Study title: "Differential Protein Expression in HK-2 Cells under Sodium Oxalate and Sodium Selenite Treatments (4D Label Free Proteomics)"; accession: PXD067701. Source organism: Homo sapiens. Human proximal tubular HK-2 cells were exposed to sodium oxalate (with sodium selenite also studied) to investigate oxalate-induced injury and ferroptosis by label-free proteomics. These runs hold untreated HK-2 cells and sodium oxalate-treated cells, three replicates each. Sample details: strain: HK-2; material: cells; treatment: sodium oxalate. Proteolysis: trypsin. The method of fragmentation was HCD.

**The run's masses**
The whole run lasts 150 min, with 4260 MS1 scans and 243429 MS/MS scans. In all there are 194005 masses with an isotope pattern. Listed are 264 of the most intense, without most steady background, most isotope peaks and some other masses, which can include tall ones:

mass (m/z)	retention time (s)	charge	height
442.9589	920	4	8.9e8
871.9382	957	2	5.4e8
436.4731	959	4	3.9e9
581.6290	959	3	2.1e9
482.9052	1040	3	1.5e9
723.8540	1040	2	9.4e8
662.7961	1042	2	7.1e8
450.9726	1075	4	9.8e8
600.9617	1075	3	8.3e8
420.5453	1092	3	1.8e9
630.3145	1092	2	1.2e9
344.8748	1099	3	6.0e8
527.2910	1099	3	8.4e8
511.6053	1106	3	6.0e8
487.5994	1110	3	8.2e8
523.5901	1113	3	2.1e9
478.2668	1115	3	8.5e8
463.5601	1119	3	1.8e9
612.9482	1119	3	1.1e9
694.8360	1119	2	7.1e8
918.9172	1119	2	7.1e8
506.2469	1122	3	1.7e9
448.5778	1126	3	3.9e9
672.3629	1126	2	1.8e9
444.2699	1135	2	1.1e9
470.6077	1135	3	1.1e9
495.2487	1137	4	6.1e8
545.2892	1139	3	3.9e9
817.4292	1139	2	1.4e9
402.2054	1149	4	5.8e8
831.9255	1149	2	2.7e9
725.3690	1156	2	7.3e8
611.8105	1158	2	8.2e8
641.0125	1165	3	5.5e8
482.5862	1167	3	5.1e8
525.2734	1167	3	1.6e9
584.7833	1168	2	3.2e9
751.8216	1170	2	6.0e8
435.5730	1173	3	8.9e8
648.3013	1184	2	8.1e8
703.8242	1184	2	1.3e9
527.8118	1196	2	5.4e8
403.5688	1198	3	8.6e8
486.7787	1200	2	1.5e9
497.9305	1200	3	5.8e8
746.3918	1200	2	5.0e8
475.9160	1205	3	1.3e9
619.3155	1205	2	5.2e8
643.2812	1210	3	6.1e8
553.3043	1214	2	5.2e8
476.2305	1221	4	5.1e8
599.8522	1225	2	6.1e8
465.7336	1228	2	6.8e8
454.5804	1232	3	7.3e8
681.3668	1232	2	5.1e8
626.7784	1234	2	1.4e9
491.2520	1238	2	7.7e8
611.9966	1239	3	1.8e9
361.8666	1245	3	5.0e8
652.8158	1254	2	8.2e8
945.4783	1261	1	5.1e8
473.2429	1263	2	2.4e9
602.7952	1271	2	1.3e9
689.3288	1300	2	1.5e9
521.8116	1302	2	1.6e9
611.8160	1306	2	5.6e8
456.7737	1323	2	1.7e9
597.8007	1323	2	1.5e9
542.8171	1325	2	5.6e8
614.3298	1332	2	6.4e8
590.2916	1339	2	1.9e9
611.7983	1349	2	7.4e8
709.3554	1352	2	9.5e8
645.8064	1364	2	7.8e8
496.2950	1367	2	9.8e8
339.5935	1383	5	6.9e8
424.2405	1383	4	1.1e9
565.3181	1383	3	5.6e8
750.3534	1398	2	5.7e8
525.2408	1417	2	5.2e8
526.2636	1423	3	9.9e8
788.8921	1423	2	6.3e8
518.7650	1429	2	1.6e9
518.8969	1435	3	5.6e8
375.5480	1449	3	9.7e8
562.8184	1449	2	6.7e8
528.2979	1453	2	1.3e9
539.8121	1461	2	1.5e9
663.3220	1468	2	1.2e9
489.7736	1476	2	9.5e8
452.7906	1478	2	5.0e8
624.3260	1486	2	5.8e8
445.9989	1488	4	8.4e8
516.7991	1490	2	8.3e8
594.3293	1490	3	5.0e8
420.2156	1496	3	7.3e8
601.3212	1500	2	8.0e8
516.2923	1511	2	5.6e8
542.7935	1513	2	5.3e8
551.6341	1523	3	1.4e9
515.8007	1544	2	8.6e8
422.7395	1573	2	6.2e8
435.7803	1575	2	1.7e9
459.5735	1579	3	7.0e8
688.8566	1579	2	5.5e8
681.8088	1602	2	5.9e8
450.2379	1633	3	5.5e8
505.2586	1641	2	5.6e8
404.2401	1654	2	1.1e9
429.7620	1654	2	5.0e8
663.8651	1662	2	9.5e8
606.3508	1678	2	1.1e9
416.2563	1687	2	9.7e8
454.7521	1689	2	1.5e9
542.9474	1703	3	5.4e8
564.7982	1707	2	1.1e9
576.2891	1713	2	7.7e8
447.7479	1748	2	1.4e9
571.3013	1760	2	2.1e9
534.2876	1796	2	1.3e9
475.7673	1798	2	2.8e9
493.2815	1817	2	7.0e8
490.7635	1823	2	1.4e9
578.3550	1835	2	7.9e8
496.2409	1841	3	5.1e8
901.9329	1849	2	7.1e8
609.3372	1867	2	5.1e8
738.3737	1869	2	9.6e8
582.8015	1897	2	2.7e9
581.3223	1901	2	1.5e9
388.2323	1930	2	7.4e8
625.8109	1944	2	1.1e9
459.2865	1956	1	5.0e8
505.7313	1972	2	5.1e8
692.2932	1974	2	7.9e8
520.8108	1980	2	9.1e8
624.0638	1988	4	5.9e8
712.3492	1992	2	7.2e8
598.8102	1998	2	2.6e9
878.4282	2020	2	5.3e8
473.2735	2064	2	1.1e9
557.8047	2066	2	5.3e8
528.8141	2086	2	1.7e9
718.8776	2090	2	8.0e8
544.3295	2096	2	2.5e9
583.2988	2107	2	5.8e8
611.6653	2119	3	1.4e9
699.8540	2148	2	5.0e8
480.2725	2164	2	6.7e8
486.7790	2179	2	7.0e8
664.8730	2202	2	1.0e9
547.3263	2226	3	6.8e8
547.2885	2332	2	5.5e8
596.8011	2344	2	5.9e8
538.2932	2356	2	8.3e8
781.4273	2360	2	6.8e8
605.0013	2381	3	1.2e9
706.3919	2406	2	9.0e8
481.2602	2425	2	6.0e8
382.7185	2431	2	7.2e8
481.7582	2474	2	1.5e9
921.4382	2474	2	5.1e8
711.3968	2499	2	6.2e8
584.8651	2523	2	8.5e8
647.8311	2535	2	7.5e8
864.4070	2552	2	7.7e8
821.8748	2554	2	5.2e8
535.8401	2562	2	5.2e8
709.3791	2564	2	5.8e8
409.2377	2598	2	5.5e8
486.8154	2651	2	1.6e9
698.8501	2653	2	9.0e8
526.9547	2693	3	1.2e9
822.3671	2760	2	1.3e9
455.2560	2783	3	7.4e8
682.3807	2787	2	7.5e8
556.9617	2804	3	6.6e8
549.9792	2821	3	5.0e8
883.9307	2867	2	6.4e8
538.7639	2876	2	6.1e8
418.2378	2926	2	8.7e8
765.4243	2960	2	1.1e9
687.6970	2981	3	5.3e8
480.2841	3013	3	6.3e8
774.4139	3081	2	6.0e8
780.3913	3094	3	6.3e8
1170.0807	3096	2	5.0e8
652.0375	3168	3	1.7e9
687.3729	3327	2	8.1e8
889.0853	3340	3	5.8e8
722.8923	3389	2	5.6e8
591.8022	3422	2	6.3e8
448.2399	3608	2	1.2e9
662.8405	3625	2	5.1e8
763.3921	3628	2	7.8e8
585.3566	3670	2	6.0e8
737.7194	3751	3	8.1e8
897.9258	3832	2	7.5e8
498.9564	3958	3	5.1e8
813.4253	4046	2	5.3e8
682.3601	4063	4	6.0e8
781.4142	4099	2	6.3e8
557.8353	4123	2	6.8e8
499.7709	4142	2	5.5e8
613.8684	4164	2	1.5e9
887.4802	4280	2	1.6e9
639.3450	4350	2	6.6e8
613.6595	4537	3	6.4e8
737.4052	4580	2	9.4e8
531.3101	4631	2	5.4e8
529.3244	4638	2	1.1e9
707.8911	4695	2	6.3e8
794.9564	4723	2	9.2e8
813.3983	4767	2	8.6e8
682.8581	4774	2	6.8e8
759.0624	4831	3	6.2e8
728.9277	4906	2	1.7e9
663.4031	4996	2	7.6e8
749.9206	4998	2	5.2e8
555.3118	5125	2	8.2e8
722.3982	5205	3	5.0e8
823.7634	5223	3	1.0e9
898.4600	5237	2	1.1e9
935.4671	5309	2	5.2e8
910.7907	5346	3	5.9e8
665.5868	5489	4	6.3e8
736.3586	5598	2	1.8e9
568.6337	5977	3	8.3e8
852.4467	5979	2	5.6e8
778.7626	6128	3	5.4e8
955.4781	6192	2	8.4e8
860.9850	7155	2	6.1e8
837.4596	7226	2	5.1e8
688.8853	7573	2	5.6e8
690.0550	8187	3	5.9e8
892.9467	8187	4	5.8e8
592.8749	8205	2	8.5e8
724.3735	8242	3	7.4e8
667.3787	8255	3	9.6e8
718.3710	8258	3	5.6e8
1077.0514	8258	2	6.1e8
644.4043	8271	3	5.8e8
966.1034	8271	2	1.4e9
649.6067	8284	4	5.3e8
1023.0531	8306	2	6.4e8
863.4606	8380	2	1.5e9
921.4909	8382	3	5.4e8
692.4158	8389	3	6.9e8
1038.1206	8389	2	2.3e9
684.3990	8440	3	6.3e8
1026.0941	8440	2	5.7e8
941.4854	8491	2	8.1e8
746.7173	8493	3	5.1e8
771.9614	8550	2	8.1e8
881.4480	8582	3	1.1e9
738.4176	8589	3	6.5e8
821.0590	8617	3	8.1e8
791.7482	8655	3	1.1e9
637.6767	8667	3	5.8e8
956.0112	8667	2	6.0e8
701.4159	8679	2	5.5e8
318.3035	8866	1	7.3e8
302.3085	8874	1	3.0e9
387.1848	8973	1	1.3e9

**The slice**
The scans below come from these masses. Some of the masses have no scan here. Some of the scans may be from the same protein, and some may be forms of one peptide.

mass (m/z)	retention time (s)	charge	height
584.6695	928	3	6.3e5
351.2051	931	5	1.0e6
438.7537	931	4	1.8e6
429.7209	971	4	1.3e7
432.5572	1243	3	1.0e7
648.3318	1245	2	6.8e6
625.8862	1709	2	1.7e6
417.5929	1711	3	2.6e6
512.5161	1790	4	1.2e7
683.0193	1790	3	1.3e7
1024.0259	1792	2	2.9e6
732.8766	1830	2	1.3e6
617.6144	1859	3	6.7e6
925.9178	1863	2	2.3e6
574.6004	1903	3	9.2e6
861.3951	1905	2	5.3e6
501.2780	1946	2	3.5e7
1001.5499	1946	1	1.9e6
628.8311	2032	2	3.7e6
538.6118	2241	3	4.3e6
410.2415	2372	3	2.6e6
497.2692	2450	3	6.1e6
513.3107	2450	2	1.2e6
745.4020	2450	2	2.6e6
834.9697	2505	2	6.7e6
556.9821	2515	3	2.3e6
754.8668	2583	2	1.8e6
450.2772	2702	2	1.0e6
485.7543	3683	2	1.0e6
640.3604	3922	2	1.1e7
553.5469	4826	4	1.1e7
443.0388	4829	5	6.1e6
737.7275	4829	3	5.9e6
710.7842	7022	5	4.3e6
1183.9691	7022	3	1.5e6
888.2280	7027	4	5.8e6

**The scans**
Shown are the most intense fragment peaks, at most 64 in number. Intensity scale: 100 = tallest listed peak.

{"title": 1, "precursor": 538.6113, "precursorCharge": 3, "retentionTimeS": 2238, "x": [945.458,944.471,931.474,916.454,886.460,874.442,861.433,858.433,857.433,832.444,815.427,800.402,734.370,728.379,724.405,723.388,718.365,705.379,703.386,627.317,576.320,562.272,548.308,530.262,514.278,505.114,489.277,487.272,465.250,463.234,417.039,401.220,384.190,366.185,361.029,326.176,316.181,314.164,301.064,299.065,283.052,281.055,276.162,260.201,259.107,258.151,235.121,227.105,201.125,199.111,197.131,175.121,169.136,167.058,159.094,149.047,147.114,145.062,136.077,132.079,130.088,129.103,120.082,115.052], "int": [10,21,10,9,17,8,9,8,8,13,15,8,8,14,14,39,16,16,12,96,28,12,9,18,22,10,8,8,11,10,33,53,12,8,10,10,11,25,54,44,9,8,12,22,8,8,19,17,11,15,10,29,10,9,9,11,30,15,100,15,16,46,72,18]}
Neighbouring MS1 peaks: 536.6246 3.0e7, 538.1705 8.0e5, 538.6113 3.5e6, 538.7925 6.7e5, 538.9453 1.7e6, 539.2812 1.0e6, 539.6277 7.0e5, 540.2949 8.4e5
Match: HPVEIFYTPEPER (confidence 0.99)
Protein: ATP-dependent RNA helicase DHX15 (DHX15, O43143)
Ions assigned: immonium F at 120.082, immonium Y at 136.077, internal PV-CO at 169.136, y1 at 175.121, internal PV at 197.131, internal TP at 199.111, internal PE at 227.105, b2 at 235.121, y5 2+ at 314.164, b3-H2O at 316.181, internal PVE at 326.176, y3-NH3 at 384.190, y3 at 401.220, b4 at 463.234, internal VEIF at 489.277, y4 at 530.262, b5 at 576.320, y5 at 627.317, b6-H2O at 705.379, b6 at 723.388, b7 at 886.460

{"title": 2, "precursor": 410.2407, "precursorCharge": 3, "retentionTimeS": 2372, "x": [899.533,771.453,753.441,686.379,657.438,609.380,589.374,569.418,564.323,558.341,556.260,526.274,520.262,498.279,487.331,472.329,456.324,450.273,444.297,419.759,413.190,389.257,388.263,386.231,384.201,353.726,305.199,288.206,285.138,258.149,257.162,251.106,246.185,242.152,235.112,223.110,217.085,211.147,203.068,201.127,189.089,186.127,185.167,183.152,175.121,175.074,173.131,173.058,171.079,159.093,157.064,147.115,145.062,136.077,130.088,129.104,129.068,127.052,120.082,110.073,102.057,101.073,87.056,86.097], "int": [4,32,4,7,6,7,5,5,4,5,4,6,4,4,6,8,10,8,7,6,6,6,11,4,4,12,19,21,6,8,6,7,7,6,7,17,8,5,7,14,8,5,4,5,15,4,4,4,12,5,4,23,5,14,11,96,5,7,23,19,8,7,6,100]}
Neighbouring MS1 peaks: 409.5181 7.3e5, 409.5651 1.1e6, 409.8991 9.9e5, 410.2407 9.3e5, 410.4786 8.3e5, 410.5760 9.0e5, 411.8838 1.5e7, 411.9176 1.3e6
Match: TDIKPEWLVK (confidence 0.99)
Protein: ATP-dependent RNA helicase DHX15 (DHX15, O43143)
Ions assigned: immonium L/I at 86.097, immonium E at 102.057, y1-H2O at 129.104, y1-NH3 at 130.088, y1 at 147.115, immonium W at 159.093, a2 at 189.089, b2 at 217.085, y2 at 246.185, y6 2+ at 386.231, internal PEW at 413.190, y7 2+ at 450.273, internal PEWL at 526.274, y9 2+ at 564.323, y6-H2O at 753.441, y6 at 771.453, y7 at 899.533

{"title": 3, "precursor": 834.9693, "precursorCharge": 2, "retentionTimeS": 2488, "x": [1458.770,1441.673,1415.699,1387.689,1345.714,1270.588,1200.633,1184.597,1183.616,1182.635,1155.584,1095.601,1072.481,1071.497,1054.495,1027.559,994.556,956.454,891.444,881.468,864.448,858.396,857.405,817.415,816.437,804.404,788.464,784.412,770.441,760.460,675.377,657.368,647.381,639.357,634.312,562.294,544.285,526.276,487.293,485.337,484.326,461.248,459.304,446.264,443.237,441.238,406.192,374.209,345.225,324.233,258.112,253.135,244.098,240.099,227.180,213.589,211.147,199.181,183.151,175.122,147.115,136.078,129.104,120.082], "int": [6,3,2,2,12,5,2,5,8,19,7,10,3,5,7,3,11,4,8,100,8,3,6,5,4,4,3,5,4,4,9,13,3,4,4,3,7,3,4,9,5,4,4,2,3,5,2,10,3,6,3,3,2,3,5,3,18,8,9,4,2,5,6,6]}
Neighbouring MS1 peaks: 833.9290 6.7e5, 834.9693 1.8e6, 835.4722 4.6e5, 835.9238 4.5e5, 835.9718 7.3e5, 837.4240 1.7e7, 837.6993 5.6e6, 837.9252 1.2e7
Match: IPLYSTLPPQQQQR (confidence 0.99)
Protein: ATP-dependent RNA helicase DHX15 (DHX15, O43143)
Ions assigned: immonium Y at 136.078, y1 at 175.122, a2 at 183.151, b2 at 211.147, b3 at 324.233, internal PLY at 374.209, y7 2+ at 441.238, a4 at 459.304, b4 at 487.293, internal PLYST at 562.294, a6 at 647.381, b6-H2O at 657.368, b6 at 675.377, b7-H2O at 770.441, y6 at 784.412, b7 at 788.464, y7-NH3 at 864.448, y7 at 881.468, y8 at 994.556, y9 at 1095.601, y10 at 1182.635, y11 at 1345.714, y12 at 1458.770

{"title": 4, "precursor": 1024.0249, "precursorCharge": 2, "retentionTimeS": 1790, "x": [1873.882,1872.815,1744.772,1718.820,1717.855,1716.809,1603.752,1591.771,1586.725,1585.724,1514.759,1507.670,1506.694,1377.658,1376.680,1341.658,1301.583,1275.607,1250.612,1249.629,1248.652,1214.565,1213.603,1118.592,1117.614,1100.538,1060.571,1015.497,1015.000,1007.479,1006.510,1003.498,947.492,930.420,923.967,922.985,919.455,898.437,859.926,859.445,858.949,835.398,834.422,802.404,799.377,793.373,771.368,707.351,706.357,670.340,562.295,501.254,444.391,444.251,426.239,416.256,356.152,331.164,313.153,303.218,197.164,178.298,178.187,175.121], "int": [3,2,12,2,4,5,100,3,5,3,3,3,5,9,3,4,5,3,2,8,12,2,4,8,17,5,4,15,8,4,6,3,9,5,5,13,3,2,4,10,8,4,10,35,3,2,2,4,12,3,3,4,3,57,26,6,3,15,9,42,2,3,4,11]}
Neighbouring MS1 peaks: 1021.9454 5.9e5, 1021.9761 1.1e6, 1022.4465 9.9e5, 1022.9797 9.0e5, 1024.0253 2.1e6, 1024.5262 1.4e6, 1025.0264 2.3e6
Match: SDKLPEEMGLLQGSSGDKR (confidence 0.99)
Protein: Cell surface glycoprotein MUC18 (MCAM, P43121)
Ions assigned: y1 at 175.121, y2 at 303.218, b3-H2O at 313.153, b3 at 331.164, b4-H2O at 426.239, b4 at 444.251, y5 at 562.295, b6 at 670.340, y7 at 706.357, y15-H2O 2+ at 793.373, b7 at 799.377, y15 2+ at 802.404, y8 at 834.422, y16 2+ at 858.949, y16 2+ 13C at 859.445, y17 2+ at 922.985, b8 at 930.420, y9 at 947.492, precursor-H2O 2+ at 1015.000, precursor-NH3 2+ at 1015.497, y10 at 1060.571, b10 at 1100.538, y11 at 1117.614, b11 at 1213.603, y12 at 1248.652, b12 at 1341.658, y13 at 1377.658, y14 at 1506.694, y15-NH3 at 1586.725, y15 at 1603.752, a17 at 1716.809, b17 at 1744.772

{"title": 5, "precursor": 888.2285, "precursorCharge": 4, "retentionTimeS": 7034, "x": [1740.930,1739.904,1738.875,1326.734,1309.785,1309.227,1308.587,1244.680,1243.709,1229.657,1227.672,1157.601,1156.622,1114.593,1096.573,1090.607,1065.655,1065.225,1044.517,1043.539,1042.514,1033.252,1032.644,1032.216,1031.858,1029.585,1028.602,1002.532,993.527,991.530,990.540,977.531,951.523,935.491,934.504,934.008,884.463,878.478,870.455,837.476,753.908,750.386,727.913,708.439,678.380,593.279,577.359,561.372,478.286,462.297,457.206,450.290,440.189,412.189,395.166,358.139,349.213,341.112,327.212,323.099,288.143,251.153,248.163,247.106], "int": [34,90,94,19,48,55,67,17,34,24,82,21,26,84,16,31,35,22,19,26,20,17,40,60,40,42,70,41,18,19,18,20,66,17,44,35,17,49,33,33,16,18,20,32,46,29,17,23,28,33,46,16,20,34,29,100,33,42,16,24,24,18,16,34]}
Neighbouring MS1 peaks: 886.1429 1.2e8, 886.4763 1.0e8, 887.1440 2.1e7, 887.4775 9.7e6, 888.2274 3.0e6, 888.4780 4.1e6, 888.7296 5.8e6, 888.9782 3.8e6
Match: DNQVVQLHPSTVLDHKPEWVLYNEFVLTTK (confidence 0.99)
Protein: ATP-dependent RNA helicase DHX15 (DHX15, O43143)
Ions assigned: y2 at 248.163, b3-NH3 at 341.112, y3 at 349.213, b3 at 358.139, b4-NH3 at 440.189, b4 at 457.206, y4 at 462.297, y5 at 561.372, y6 at 708.439, y7 at 837.476, y15 2+ at 934.008, y8-NH3 at 934.504, y8 at 951.523, y16-H2O 2+ at 993.527, y16 2+ at 1002.532, y9-H2O at 1096.573, y9 at 1114.593, y19-NH3 2+ at 1157.601, y10 at 1227.672, y11 at 1326.734

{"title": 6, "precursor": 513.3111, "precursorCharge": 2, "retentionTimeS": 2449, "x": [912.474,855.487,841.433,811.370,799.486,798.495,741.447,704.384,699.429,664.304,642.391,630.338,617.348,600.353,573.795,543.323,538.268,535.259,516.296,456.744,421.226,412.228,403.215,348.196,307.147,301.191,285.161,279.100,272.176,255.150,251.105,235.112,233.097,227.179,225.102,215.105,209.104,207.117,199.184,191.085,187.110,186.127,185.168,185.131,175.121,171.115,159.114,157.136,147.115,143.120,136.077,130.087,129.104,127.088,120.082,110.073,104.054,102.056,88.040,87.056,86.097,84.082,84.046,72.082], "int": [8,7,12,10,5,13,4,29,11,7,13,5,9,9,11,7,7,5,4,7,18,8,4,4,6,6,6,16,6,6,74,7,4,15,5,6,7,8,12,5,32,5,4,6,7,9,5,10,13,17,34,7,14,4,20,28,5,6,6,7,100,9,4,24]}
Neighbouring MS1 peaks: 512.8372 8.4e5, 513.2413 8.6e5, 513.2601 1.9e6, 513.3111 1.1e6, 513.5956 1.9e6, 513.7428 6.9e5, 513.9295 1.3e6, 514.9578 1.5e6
Match: GLNVVLEGPK (confidence 0.85)
Protein: Probable rRNA-processing protein EBP2 (EBNA1BP2, Q99848)
Ions assigned: immonium V at 72.082, immonium E-H2O at 84.046, immonium K-NH3 at 84.082, immonium L/I at 86.097, immonium N at 87.056, immonium E at 102.056, y1-H2O at 129.104, y1-NH3 at 130.087, a2 at 143.120, y1 at 147.115, b2 at 171.115, b3 at 285.161, y3 at 301.191, y4-H2O at 412.228, y5 at 543.323, y6 at 642.391

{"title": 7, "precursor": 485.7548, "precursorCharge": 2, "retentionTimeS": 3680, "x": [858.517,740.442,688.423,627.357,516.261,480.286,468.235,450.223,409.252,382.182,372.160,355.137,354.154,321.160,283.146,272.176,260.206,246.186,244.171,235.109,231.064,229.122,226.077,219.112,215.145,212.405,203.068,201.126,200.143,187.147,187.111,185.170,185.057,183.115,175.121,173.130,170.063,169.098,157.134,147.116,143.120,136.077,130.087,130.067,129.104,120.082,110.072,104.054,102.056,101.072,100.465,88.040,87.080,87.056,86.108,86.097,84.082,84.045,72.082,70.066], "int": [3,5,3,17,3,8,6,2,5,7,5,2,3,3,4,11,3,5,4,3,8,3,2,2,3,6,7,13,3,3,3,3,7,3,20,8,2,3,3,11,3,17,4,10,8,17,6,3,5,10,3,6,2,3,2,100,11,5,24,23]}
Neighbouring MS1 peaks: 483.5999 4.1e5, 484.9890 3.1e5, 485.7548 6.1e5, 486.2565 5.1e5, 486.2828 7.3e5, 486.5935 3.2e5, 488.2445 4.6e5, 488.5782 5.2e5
Match: DDIFAYVK (confidence 0.99)
Protein: Bromodomain adjacent to zinc finger domain protein 1A (BAZ1A, Q9NRL2)
Ions assigned: immonium V at 72.082, immonium K-NH3 at 84.082, immonium L/I at 86.097, a1 at 88.040, immonium F at 120.082, y1-H2O at 129.104, y1-NH3 at 130.087, immonium Y at 136.077, y1 at 147.116, internal DI-CO at 201.126, a2 at 203.068, internal DI at 229.122, b2 at 231.064, internal AY at 235.109, y2 at 246.186, internal FAY at 382.182, y3 at 409.252, y4 at 480.286, y5 at 627.357, y6 at 740.442

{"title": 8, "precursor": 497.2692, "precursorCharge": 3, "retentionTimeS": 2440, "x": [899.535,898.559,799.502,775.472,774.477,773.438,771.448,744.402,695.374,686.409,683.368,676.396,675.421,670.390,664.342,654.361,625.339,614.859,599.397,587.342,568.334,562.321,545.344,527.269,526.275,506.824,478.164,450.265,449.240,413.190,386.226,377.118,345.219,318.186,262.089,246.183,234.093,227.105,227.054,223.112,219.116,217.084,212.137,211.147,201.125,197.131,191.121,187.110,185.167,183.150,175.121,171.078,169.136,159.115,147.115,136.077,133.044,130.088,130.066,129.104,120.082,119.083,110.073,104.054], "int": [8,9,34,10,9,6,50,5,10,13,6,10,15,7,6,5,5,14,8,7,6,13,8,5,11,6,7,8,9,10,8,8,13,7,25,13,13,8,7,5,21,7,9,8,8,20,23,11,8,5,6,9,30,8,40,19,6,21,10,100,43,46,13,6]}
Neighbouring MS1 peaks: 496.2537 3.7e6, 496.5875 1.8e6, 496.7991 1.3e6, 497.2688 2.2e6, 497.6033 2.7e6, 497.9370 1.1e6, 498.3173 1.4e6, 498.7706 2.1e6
Against scan 2, the neutral mass is about 261.09 Da heavier. Shared peaks include scan 2's y1, y2, y6, y6 2+, y7 and y7 2+. Shifted by that mass: that scan's b2 to 478.164 (b4 here).
Match: TC(+57.02)TDIKPEWLVK (confidence 0.99)
Protein: ATP-dependent RNA helicase DHX15 (DHX15, O43143)
Ions assigned: y1-H2O at 129.104, y1-NH3 at 130.088, immonium C(cam) at 133.044, y1 at 147.115, a2 at 234.093, y2 at 246.183, b2 at 262.089, internal C(+57.02)TD at 377.118, y6 2+ at 386.226, y7 2+ at 450.265, b4 at 478.164, y8 2+ at 506.824, y4 at 545.344, y10 2+ at 614.859, internal PEWLV at 625.339, y6 at 771.448, y7 at 899.535

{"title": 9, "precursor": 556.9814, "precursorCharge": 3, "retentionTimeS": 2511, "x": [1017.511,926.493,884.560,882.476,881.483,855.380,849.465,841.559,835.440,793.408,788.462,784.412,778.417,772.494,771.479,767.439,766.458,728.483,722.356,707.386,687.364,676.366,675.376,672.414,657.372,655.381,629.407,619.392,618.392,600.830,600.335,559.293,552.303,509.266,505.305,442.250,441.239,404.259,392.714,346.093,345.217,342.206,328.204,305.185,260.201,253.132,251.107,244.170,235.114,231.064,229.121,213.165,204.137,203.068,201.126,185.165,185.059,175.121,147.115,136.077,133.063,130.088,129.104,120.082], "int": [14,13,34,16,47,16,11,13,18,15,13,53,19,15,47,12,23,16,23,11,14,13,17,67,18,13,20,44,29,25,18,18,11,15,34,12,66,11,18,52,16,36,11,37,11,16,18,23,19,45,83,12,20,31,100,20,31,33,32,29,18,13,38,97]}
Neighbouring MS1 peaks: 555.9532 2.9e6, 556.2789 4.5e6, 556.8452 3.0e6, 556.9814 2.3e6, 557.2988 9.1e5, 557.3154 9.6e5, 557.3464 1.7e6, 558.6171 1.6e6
The same neutral mass as scan 3, at another charge and at about the same time. Shared peaks include scan 3's b6, b7, y1, y6, y7 and y7 2+.
Match: IPLYSTLPPQQQQR (confidence 0.99)
Protein: ATP-dependent RNA helicase DHX15 (DHX15, O43143)
Ions assigned: immonium Y at 136.077, y1 at 175.121, y6 2+ at 392.714, y7 2+ at 441.239, y4 at 559.293, b6-H2O at 657.372, b6 at 675.376, y5 at 687.364, y13 2+ at 778.417, y6 at 784.412, b7 at 788.462, y7 at 881.483

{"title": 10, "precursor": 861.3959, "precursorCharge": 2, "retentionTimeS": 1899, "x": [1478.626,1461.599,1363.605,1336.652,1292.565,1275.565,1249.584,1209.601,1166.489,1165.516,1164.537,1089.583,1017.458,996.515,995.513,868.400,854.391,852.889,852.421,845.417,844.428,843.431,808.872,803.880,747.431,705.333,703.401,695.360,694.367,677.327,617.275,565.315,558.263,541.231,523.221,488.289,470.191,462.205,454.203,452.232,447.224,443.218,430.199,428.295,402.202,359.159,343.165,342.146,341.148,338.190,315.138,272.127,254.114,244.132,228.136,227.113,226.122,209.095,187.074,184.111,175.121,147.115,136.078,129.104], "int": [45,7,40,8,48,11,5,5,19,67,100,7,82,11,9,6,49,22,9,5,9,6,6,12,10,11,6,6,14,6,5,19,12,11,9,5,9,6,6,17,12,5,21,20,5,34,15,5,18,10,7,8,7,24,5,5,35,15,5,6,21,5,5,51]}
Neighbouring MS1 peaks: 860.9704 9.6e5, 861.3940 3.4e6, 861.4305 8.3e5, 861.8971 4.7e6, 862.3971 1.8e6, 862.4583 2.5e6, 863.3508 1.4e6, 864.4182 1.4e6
Match: DKDAQFYC(+57.02)ELNYR (confidence 0.99)
Protein: Cell surface glycoprotein MUC18 (MCAM, P43121)
Ions assigned: immonium Y at 136.078, y1 at 175.121, internal DA at 187.074, b2-H2O at 226.122, internal LN at 228.136, b2 at 244.132, y2 at 338.190, b3-H2O at 341.148, b3 at 359.159, a4 at 402.202, b4 at 430.199, y3 at 452.232, internal DAQF at 462.205, b5-NH3 at 541.231, b5 at 558.263, y4 at 565.315, y5-NH3 at 677.327, y5 at 694.367, b6 at 705.333, y12 2+ at 803.880, precursor-NH3 2+ at 852.889, y6 at 854.391, b7 at 868.400, y7 at 1017.458, y8 at 1164.537, y9-NH3 at 1275.565, y10 at 1363.605

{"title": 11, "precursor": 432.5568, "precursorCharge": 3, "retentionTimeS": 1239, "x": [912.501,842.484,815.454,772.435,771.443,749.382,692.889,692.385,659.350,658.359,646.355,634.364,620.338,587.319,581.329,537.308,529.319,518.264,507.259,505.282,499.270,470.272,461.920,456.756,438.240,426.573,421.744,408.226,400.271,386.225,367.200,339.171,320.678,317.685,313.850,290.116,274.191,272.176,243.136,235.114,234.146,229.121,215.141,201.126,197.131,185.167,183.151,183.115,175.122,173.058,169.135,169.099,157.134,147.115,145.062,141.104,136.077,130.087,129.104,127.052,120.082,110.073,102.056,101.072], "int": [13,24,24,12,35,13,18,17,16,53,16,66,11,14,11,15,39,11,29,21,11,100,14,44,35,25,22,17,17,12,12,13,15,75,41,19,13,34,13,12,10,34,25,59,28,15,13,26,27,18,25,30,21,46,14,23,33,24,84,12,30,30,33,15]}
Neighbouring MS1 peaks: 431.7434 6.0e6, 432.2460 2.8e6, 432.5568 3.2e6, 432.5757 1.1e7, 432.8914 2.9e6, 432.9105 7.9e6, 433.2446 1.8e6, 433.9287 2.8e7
Match: DGNPPPHFSISK (confidence 0.99)
Protein: Cell surface glycoprotein MUC18 (MCAM, P43121)
Ions assigned: immonium H at 110.073, immonium F at 120.082, y1-H2O at 129.104, y1-NH3 at 130.087, a2 at 145.062, y1 at 147.115, b2 at 173.058, y2 at 234.146, y7 2+ at 408.226, y8 2+ at 456.756, y9 2+ at 505.282, y5 at 581.329, y7 at 815.454, y8 at 912.501

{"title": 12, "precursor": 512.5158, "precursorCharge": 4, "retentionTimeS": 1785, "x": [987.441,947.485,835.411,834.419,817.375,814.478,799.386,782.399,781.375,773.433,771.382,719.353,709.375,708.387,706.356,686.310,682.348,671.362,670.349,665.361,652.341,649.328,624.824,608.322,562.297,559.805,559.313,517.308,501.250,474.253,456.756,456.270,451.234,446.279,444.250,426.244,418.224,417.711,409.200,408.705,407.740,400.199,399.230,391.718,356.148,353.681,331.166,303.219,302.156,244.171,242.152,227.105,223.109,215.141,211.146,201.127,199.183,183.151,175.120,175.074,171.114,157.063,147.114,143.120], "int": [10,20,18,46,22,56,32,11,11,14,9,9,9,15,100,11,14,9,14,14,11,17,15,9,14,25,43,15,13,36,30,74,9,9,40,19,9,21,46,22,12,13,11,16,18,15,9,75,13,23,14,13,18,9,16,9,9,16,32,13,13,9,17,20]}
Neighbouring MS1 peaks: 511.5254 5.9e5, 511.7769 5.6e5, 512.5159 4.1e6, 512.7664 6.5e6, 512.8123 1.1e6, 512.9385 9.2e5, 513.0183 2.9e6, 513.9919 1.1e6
Same neutral mass as scan 4, at another charge and at about the same time. Shared peaks include scan 4's b6, b7, y1, y2, y5, y7, y8 and y9.
Match: SDKLPEEMGLLQGSSGDKR (confidence 0.99)
Protein: Cell surface glycoprotein MUC18 (MCAM, P43121)
Ions assigned: internal GL-CO at 143.120, internal GL at 171.114, a2 at 175.074, y1 at 175.120, internal LP-CO at 183.151, internal LP at 211.146, internal PE at 227.105, internal LQ at 242.152, internal MGL at 302.156, y2 at 303.219, b3 at 331.166, y7 2+ at 353.681, internal PEE at 356.148, b7 2+ at 400.199, y8-H2O 2+ at 408.705, y8-NH3 2+ at 409.200, y8 2+ at 417.711, b4-H2O at 426.244, b4 at 444.250, y9 2+ at 474.253, y11 2+ at 559.313, y5 at 562.297, y12 2+ at 624.824, y6 at 649.328, b6-H2O at 652.341, b6 at 670.349, y7 at 706.356, b7-H2O at 781.375, b7 at 799.386, y8-NH3 at 817.375, y8 at 834.419, y9 at 947.485, b9 at 987.441

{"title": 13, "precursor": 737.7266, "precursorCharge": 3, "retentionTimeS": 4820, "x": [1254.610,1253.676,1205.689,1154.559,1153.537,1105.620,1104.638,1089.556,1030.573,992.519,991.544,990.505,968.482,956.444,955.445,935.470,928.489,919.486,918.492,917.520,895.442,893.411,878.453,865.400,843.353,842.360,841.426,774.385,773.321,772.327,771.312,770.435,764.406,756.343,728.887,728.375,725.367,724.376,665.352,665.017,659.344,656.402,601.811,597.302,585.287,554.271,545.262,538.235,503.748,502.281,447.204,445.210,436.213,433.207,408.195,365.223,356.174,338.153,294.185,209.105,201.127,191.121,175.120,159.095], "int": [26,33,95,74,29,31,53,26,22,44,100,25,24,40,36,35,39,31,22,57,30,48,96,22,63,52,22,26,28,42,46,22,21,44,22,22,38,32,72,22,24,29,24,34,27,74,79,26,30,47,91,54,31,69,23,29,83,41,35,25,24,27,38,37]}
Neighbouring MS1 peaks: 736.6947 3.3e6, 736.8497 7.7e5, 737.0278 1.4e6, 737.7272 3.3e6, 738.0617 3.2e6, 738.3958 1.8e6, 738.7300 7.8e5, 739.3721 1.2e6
Match: FAHIDGDHLTLLNVYHAFK (confidence 0.99)
Protein: ATP-dependent RNA helicase DHX15 (DHX15, O43143)
Ions assigned: a2 at 191.121, internal AH at 209.105, y2 at 294.185, b3 at 356.174, y3 at 365.223, b8 2+ at 447.204, y4 at 502.281, b9 2+ at 503.748, b10-H2O 2+ at 545.262, b10 2+ at 554.271, b11-H2O 2+ at 601.811, y5 at 665.352, b13 2+ at 724.376, b7 at 756.343, y6 at 764.406, a8 at 865.400, y7 at 878.453, b8 at 893.411, y16-H2O 2+ at 919.486, y16 2+ at 928.489, y8 at 991.544, y9 at 1104.638, y10 at 1205.689

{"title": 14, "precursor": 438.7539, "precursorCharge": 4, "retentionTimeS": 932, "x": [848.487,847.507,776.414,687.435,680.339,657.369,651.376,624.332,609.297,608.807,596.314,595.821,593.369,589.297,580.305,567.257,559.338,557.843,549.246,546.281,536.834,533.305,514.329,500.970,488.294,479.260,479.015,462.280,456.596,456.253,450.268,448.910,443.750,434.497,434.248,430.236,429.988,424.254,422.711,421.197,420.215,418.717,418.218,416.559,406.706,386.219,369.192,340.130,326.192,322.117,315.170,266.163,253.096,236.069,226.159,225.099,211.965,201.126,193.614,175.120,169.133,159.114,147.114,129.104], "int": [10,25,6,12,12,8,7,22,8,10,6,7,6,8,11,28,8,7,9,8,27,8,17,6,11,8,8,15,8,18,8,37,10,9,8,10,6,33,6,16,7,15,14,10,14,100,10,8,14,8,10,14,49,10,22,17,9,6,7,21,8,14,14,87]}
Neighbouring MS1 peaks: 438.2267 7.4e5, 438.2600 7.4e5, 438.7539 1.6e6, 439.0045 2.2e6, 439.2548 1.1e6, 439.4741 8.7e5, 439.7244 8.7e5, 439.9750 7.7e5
Match: DHSVQLPKPVHKPNR (confidence 0.99)
Protein: Bromodomain adjacent to zinc finger domain protein 1A (BAZ1A, Q9NRL2)
Ions assigned: y1 at 175.120, y3 2+ at 193.614, a2 at 225.099, b2 at 253.096, internal SVQ at 315.170, b3-H2O at 322.117, y5 2+ at 326.192, b3 at 340.130, y3-NH3 at 369.192, y3 at 386.219, y7 2+ at 424.254, precursor-H2O 4+ at 434.248, precursor-NH3 4+ at 434.497, y8 2+ at 488.294, y9 2+ at 536.834, b5-H2O at 549.246, internal PKPVH at 559.338, b5 at 567.257, y10 2+ at 593.369, y5 at 651.376, b6 at 680.339, internal PKPVHK at 687.435, y7 at 847.507

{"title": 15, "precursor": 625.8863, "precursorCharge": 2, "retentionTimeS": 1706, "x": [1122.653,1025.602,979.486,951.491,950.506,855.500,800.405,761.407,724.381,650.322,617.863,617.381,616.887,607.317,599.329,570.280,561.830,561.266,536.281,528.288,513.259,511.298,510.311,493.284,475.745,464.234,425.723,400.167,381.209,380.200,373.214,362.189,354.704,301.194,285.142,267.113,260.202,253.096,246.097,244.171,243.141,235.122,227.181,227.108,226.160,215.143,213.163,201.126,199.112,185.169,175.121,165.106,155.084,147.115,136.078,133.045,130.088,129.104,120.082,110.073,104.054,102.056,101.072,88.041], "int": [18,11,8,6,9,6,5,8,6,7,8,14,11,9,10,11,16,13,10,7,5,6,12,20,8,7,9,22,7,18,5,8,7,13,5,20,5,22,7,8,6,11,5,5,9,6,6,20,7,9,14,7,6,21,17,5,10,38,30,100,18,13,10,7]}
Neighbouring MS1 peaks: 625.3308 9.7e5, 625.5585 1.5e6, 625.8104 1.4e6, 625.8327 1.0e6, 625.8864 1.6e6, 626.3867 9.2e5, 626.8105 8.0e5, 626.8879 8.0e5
Compared with scan 6, this peptide measures about 225.15 Da heavier. Shared peaks include scan 6's y1 and y3. Shifted by that mass: scan 6's b3 to 510.311 (b5 here).
Match: KPGLNVVLEGPK (confidence 0.90)
Protein: Probable rRNA-processing protein EBP2 (EBNA1BP2, Q99848)
Ions assigned: immonium E at 102.056, y1-H2O at 129.104, y1-NH3 at 130.088, y1 at 147.115, b2 at 226.160, y2 at 244.171, y3 at 301.194, b5-NH3 at 493.284, b5 at 510.311, y11 2+ at 561.830, precursor-H2O 2+ at 616.887, y8 at 855.500, y10 at 1025.602, y11 at 1122.653

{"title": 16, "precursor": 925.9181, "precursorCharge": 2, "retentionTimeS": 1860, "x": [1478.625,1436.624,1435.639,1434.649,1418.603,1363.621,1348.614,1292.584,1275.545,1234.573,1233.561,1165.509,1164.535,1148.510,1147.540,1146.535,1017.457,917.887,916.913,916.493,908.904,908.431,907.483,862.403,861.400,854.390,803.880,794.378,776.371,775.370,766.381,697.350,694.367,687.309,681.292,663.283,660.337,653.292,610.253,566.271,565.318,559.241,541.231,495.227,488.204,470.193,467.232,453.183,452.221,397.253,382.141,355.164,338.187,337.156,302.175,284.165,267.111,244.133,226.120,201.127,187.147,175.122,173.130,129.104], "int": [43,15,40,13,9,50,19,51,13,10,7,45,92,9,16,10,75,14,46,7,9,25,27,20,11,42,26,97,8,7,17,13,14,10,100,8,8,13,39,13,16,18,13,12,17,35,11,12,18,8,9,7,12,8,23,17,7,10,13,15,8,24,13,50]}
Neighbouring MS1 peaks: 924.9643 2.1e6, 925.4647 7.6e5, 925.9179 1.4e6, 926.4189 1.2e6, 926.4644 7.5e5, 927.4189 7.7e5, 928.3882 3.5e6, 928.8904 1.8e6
Relative to scan 10, this peptide measures about 129.04 Da heavier. Shared peaks include that scan's y2, y4, y5, y6, y7, y8, y10 and y12 2+. Shifted by that mass: that scan's b3 to 488.204 (b4 here), b4 to 559.241 (b5 here), b5 to 687.309 (b6 here).
Match: EDKDAQFYC(+57.02)ELNYR (confidence 0.99)
Protein: Cell surface glycoprotein MUC18 (MCAM, P43121)
Ions assigned: y1 at 175.122, internal DK at 244.133, y2 at 338.187, b3-H2O at 355.164, b4-H2O at 470.193, b4 at 488.204, b5-H2O at 541.231, b5 at 559.241, y4 at 565.318, b6 at 687.309, y5 at 694.367, y12 2+ at 803.880, y6 at 854.390, y13 2+ at 861.400, precursor-H2O 2+ at 916.913, y7 at 1017.457, y8 at 1164.535, y9-NH3 at 1275.545, y9 at 1292.584, y10 at 1363.621

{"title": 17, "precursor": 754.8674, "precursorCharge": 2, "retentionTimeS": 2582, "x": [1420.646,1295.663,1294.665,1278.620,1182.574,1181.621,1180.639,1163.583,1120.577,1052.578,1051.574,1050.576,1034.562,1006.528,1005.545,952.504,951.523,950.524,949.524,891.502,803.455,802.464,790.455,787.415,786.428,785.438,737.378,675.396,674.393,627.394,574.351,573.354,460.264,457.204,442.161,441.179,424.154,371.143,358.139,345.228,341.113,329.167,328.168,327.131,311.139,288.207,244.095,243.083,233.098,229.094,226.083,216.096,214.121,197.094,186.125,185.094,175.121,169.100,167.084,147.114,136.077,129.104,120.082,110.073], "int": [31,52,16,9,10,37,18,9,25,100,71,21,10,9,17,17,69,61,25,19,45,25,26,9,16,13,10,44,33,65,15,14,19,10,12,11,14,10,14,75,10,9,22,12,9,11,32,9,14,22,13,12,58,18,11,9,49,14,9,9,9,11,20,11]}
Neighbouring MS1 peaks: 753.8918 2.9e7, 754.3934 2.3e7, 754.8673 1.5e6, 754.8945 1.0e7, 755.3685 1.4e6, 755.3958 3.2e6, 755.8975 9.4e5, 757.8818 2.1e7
Match: EMQDNTYPEILR (confidence 0.99)
Protein: ATP-dependent RNA helicase DHX15 (DHX15, O43143)
Ions assigned: immonium Y at 136.077, y1 at 175.121, a2 at 233.098, b2-H2O at 243.083, y2 at 288.207, b3-H2O at 371.143, y5 at 627.394, y6 at 790.455, y7 at 891.502, y8 at 1005.545, y9 at 1120.577

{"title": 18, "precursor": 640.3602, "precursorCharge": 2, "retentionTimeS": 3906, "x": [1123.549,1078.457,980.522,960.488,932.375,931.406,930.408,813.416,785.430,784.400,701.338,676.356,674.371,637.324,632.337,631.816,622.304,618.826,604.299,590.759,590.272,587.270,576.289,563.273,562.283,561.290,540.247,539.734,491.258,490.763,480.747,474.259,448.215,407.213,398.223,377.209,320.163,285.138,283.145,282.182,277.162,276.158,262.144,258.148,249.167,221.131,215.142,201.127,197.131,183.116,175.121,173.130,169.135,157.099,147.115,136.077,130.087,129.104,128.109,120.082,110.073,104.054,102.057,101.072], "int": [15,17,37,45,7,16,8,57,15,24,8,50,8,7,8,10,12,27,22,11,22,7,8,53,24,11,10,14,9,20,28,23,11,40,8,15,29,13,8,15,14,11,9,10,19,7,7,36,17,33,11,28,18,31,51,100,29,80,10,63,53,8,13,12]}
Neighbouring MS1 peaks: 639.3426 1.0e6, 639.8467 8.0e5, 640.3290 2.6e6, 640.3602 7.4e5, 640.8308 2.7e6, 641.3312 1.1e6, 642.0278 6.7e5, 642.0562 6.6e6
Match: VTVPVFYPTEK (confidence 0.99)
Protein: Cell surface glycoprotein MUC18 (MCAM, P43121)
Ions assigned: immonium E at 102.057, immonium F at 120.082, y1-H2O at 129.104, y1-NH3 at 130.087, immonium Y at 136.077, y1 at 147.115, a2 at 173.130, b2-H2O at 183.116, b2 at 201.127, y2-H2O at 258.148, y2 at 276.158, b3-H2O at 282.182, y3 at 377.209, y4 at 474.259, y8 2+ at 490.763, y5 at 637.324, y6 at 784.400, y8 at 980.522

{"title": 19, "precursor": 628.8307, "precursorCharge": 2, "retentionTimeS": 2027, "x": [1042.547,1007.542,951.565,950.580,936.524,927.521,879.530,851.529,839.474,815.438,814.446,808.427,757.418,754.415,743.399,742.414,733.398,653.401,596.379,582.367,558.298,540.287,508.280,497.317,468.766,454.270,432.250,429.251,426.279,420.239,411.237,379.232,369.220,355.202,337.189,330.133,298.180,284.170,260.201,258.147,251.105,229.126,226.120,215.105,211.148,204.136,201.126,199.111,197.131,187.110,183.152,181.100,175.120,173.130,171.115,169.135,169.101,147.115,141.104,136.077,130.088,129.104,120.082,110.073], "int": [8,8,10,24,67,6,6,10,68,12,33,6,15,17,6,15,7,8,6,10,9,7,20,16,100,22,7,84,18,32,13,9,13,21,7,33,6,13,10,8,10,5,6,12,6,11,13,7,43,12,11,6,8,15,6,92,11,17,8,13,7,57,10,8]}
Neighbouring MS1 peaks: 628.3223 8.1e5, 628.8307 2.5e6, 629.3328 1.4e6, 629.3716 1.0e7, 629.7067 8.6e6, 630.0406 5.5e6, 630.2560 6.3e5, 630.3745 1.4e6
Match: VDDLGPEVGDIK (confidence 0.90)
Protein: ATP-dependent RNA helicase DHX15 (DHX15, O43143)
Ions assigned: y1-H2O at 129.104, y1-NH3 at 130.088, y1 at 147.115, a2 at 187.110, b2 at 215.105, y2 at 260.201, b3 at 330.133, y4 at 432.250, y7 at 757.418, y8 at 814.446, y9 at 927.521, y10 at 1042.547

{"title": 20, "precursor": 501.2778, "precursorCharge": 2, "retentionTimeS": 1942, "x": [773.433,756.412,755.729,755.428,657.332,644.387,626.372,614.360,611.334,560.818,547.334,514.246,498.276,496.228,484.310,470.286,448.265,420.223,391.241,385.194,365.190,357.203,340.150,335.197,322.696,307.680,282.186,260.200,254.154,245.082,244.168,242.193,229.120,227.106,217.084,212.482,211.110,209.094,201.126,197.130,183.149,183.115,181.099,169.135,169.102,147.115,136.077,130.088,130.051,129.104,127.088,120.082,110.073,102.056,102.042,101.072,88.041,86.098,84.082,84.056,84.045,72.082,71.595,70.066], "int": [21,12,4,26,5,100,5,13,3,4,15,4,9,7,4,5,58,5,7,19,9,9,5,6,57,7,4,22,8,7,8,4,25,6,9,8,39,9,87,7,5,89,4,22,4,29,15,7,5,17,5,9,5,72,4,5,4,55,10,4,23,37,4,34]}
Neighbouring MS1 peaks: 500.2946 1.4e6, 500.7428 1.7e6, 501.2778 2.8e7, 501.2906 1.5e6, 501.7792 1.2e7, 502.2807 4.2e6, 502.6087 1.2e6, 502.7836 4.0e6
Match: EVEPVGMLK (confidence 0.99)
Protein: Cell surface glycoprotein MUC18 (MCAM, P43121)
Ions assigned: immonium P at 70.066, immonium V at 72.082, immonium E-H2O at 84.045, immonium K-NH3 at 84.082, immonium L/I at 86.098, a1 at 102.056, y1-H2O at 129.104, y1-NH3 at 130.088, y1 at 147.115, internal PV-CO at 169.135, internal PV at 197.130, a2 at 201.126, internal EP-H2O at 209.094, b2-H2O at 211.110, internal EP at 227.106, b2 at 229.120, internal PVG at 254.154, y2 at 260.200, y6 2+ at 322.696, b3-H2O at 340.150, internal PVGM at 385.194, y3 at 391.241, y4 at 448.265, y5 at 547.334, y6 at 644.387, y7-H2O at 755.428, y7-NH3 at 756.412, y7 at 773.433

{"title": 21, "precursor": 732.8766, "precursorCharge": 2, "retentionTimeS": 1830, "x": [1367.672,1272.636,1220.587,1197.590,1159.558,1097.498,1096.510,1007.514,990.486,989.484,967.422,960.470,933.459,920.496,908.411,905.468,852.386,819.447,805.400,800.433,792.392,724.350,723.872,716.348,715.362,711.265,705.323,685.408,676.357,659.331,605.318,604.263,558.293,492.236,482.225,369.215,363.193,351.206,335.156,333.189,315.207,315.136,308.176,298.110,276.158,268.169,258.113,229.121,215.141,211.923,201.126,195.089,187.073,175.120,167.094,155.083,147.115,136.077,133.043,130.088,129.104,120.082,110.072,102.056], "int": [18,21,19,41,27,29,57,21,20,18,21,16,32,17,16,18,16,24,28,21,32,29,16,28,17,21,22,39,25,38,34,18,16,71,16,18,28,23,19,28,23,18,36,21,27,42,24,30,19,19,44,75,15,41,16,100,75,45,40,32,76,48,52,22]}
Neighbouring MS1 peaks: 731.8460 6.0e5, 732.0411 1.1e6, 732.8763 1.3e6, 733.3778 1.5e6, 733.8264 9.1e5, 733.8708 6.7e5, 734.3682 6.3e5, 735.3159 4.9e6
Match: PGLTYQEALESEK (confidence 0.99)
Protein: Bromodomain adjacent to zinc finger domain protein 1A (BAZ1A, Q9NRL2)
Ions assigned: immonium E at 102.056, y1-H2O at 129.104, y1-NH3 at 130.088, immonium Y at 136.077, y1 at 147.115, b2 at 155.083, b3 at 268.169, y2 at 276.158, b4-H2O at 351.206, y3 at 363.193, b4 at 369.215, y4 at 492.236, y5 at 605.318, y6-NH3 at 659.331, y6 at 676.357, precursor-H2O 2+ at 723.872, precursor-NH3 2+ at 724.350, y7 at 805.400, y8 at 933.459, y9 at 1096.510, y10 at 1197.590, y12 at 1367.672

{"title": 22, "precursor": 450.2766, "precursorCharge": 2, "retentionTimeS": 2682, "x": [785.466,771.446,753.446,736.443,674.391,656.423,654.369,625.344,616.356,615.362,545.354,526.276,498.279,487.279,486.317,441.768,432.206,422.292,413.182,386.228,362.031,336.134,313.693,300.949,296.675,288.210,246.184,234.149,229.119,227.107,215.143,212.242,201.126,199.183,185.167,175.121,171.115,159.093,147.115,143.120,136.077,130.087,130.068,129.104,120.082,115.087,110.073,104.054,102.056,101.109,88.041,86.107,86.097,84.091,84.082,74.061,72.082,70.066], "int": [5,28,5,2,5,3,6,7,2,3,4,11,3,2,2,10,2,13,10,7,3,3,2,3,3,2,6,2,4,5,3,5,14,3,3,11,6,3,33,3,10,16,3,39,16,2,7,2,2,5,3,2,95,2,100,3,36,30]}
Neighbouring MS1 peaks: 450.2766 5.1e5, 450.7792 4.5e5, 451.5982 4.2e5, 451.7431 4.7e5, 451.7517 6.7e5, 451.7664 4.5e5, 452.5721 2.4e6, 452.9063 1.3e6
Compared with scan 2, this peptide measures about 329.16 Da lighter. Recurring here: that scan's y1, y2, y6 and y6 2+.
Match: KPEWLVK (confidence 0.98)
Protein: ATP-dependent RNA helicase DHX15 (DHX15, O43143)
Ions assigned: immonium P at 70.066, immonium V at 72.082, immonium K-NH3 at 84.082, immonium L/I at 86.097, a1 at 101.109, immonium E at 102.056, y1-H2O at 129.104, y1-NH3 at 130.087, y1 at 147.115, immonium W at 159.093, internal PE at 227.107, y2 at 246.184, y6 2+ at 386.228, precursor-NH3 2+ at 441.768, internal PEWL at 526.276, y4 at 545.354, internal PEWLV at 625.344, b5 at 654.369, y5 at 674.391, b6 at 753.446, y6 at 771.446

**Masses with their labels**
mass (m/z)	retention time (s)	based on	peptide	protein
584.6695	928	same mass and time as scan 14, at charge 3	DHSVQLPKPVHKPNR	BAZ1A
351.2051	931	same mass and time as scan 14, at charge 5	DHSVQLPKPVHKPNR	BAZ1A
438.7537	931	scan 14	DHSVQLPKPVHKPNR	BAZ1A
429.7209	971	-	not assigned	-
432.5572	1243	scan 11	DGNPPPHFSISK	MCAM
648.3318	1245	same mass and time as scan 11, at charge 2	DGNPPPHFSISK	MCAM
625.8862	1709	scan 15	KPGLNVVLEGPK	EBNA1BP2
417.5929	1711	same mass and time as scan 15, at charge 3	KPGLNVVLEGPK	EBNA1BP2
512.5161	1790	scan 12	SDKLPEEMGLLQGSSGDKR	MCAM
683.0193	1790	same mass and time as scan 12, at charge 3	SDKLPEEMGLLQGSSGDKR	MCAM
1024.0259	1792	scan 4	SDKLPEEMGLLQGSSGDKR	MCAM
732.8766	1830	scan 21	PGLTYQEALESEK	BAZ1A
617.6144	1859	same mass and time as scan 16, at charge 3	EDKDAQFYC(+57.02)ELNYR	MCAM
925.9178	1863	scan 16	EDKDAQFYC(+57.02)ELNYR	MCAM
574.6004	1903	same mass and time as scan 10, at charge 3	DKDAQFYC(+57.02)ELNYR	MCAM
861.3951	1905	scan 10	DKDAQFYC(+57.02)ELNYR	MCAM
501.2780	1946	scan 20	EVEPVGMLK	MCAM
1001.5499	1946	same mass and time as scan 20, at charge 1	EVEPVGMLK	MCAM
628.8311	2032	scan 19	VDDLGPEVGDIK	DHX15
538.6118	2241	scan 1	HPVEIFYTPEPER	DHX15
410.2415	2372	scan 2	TDIKPEWLVK	DHX15
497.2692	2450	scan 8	TC(+57.02)TDIKPEWLVK	DHX15
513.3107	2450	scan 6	GLNVVLEGPK	EBNA1BP2
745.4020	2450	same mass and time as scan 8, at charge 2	TC(+57.02)TDIKPEWLVK	DHX15
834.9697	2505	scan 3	IPLYSTLPPQQQQR	DHX15
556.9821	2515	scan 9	IPLYSTLPPQQQQR	DHX15
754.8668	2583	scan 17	EMQDNTYPEILR	DHX15
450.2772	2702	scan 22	KPEWLVK	DHX15
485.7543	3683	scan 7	DDIFAYVK	BAZ1A
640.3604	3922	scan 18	VTVPVFYPTEK	MCAM
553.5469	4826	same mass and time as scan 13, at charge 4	FAHIDGDHLTLLNVYHAFK	DHX15
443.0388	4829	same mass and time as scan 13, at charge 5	FAHIDGDHLTLLNVYHAFK	DHX15
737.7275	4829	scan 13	FAHIDGDHLTLLNVYHAFK	DHX15
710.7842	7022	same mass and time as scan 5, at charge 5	DNQVVQLHPSTVLDHKPEWVLYNEFVLTTK	DHX15
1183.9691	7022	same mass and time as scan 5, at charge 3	DNQVVQLHPSTVLDHKPEWVLYNEFVLTTK	DHX15
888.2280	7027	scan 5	DNQVVQLHPSTVLDHKPEWVLYNEFVLTTK	DHX15

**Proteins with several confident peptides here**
- Scans 1, 2, 3, 5, 8, 9, 13, 17, 19 and 22: 9 peptides of ATP-dependent RNA helicase DHX15 (DHX15, O43143). These scans cover residues 317-329, 373-384, 386-399, 493-504, 617-635, 715-744 and 749-760 of its 795 residues.
- Scans 4, 10, 11, 12, 16, 18 and 20: 6 peptides of Cell surface glycoprotein MUC18 (MCAM, P43121). These scans cover residues 215-228, 241-251, 255-263, 275-286 and 614-632 of its 646 residues.
- Scans 6 and 15: 2 peptides of Probable rRNA-processing protein EBP2 (EBNA1BP2, Q99848). These scans cover residues 33-44 of its 306 residues.
- Scans 7, 14 and 21: 3 peptides of Bromodomain adjacent to zinc finger domain protein 1A (BAZ1A, Q9NRL2). These scans cover residues 60-72, 106-113 and 877-891 of its 1556 residues.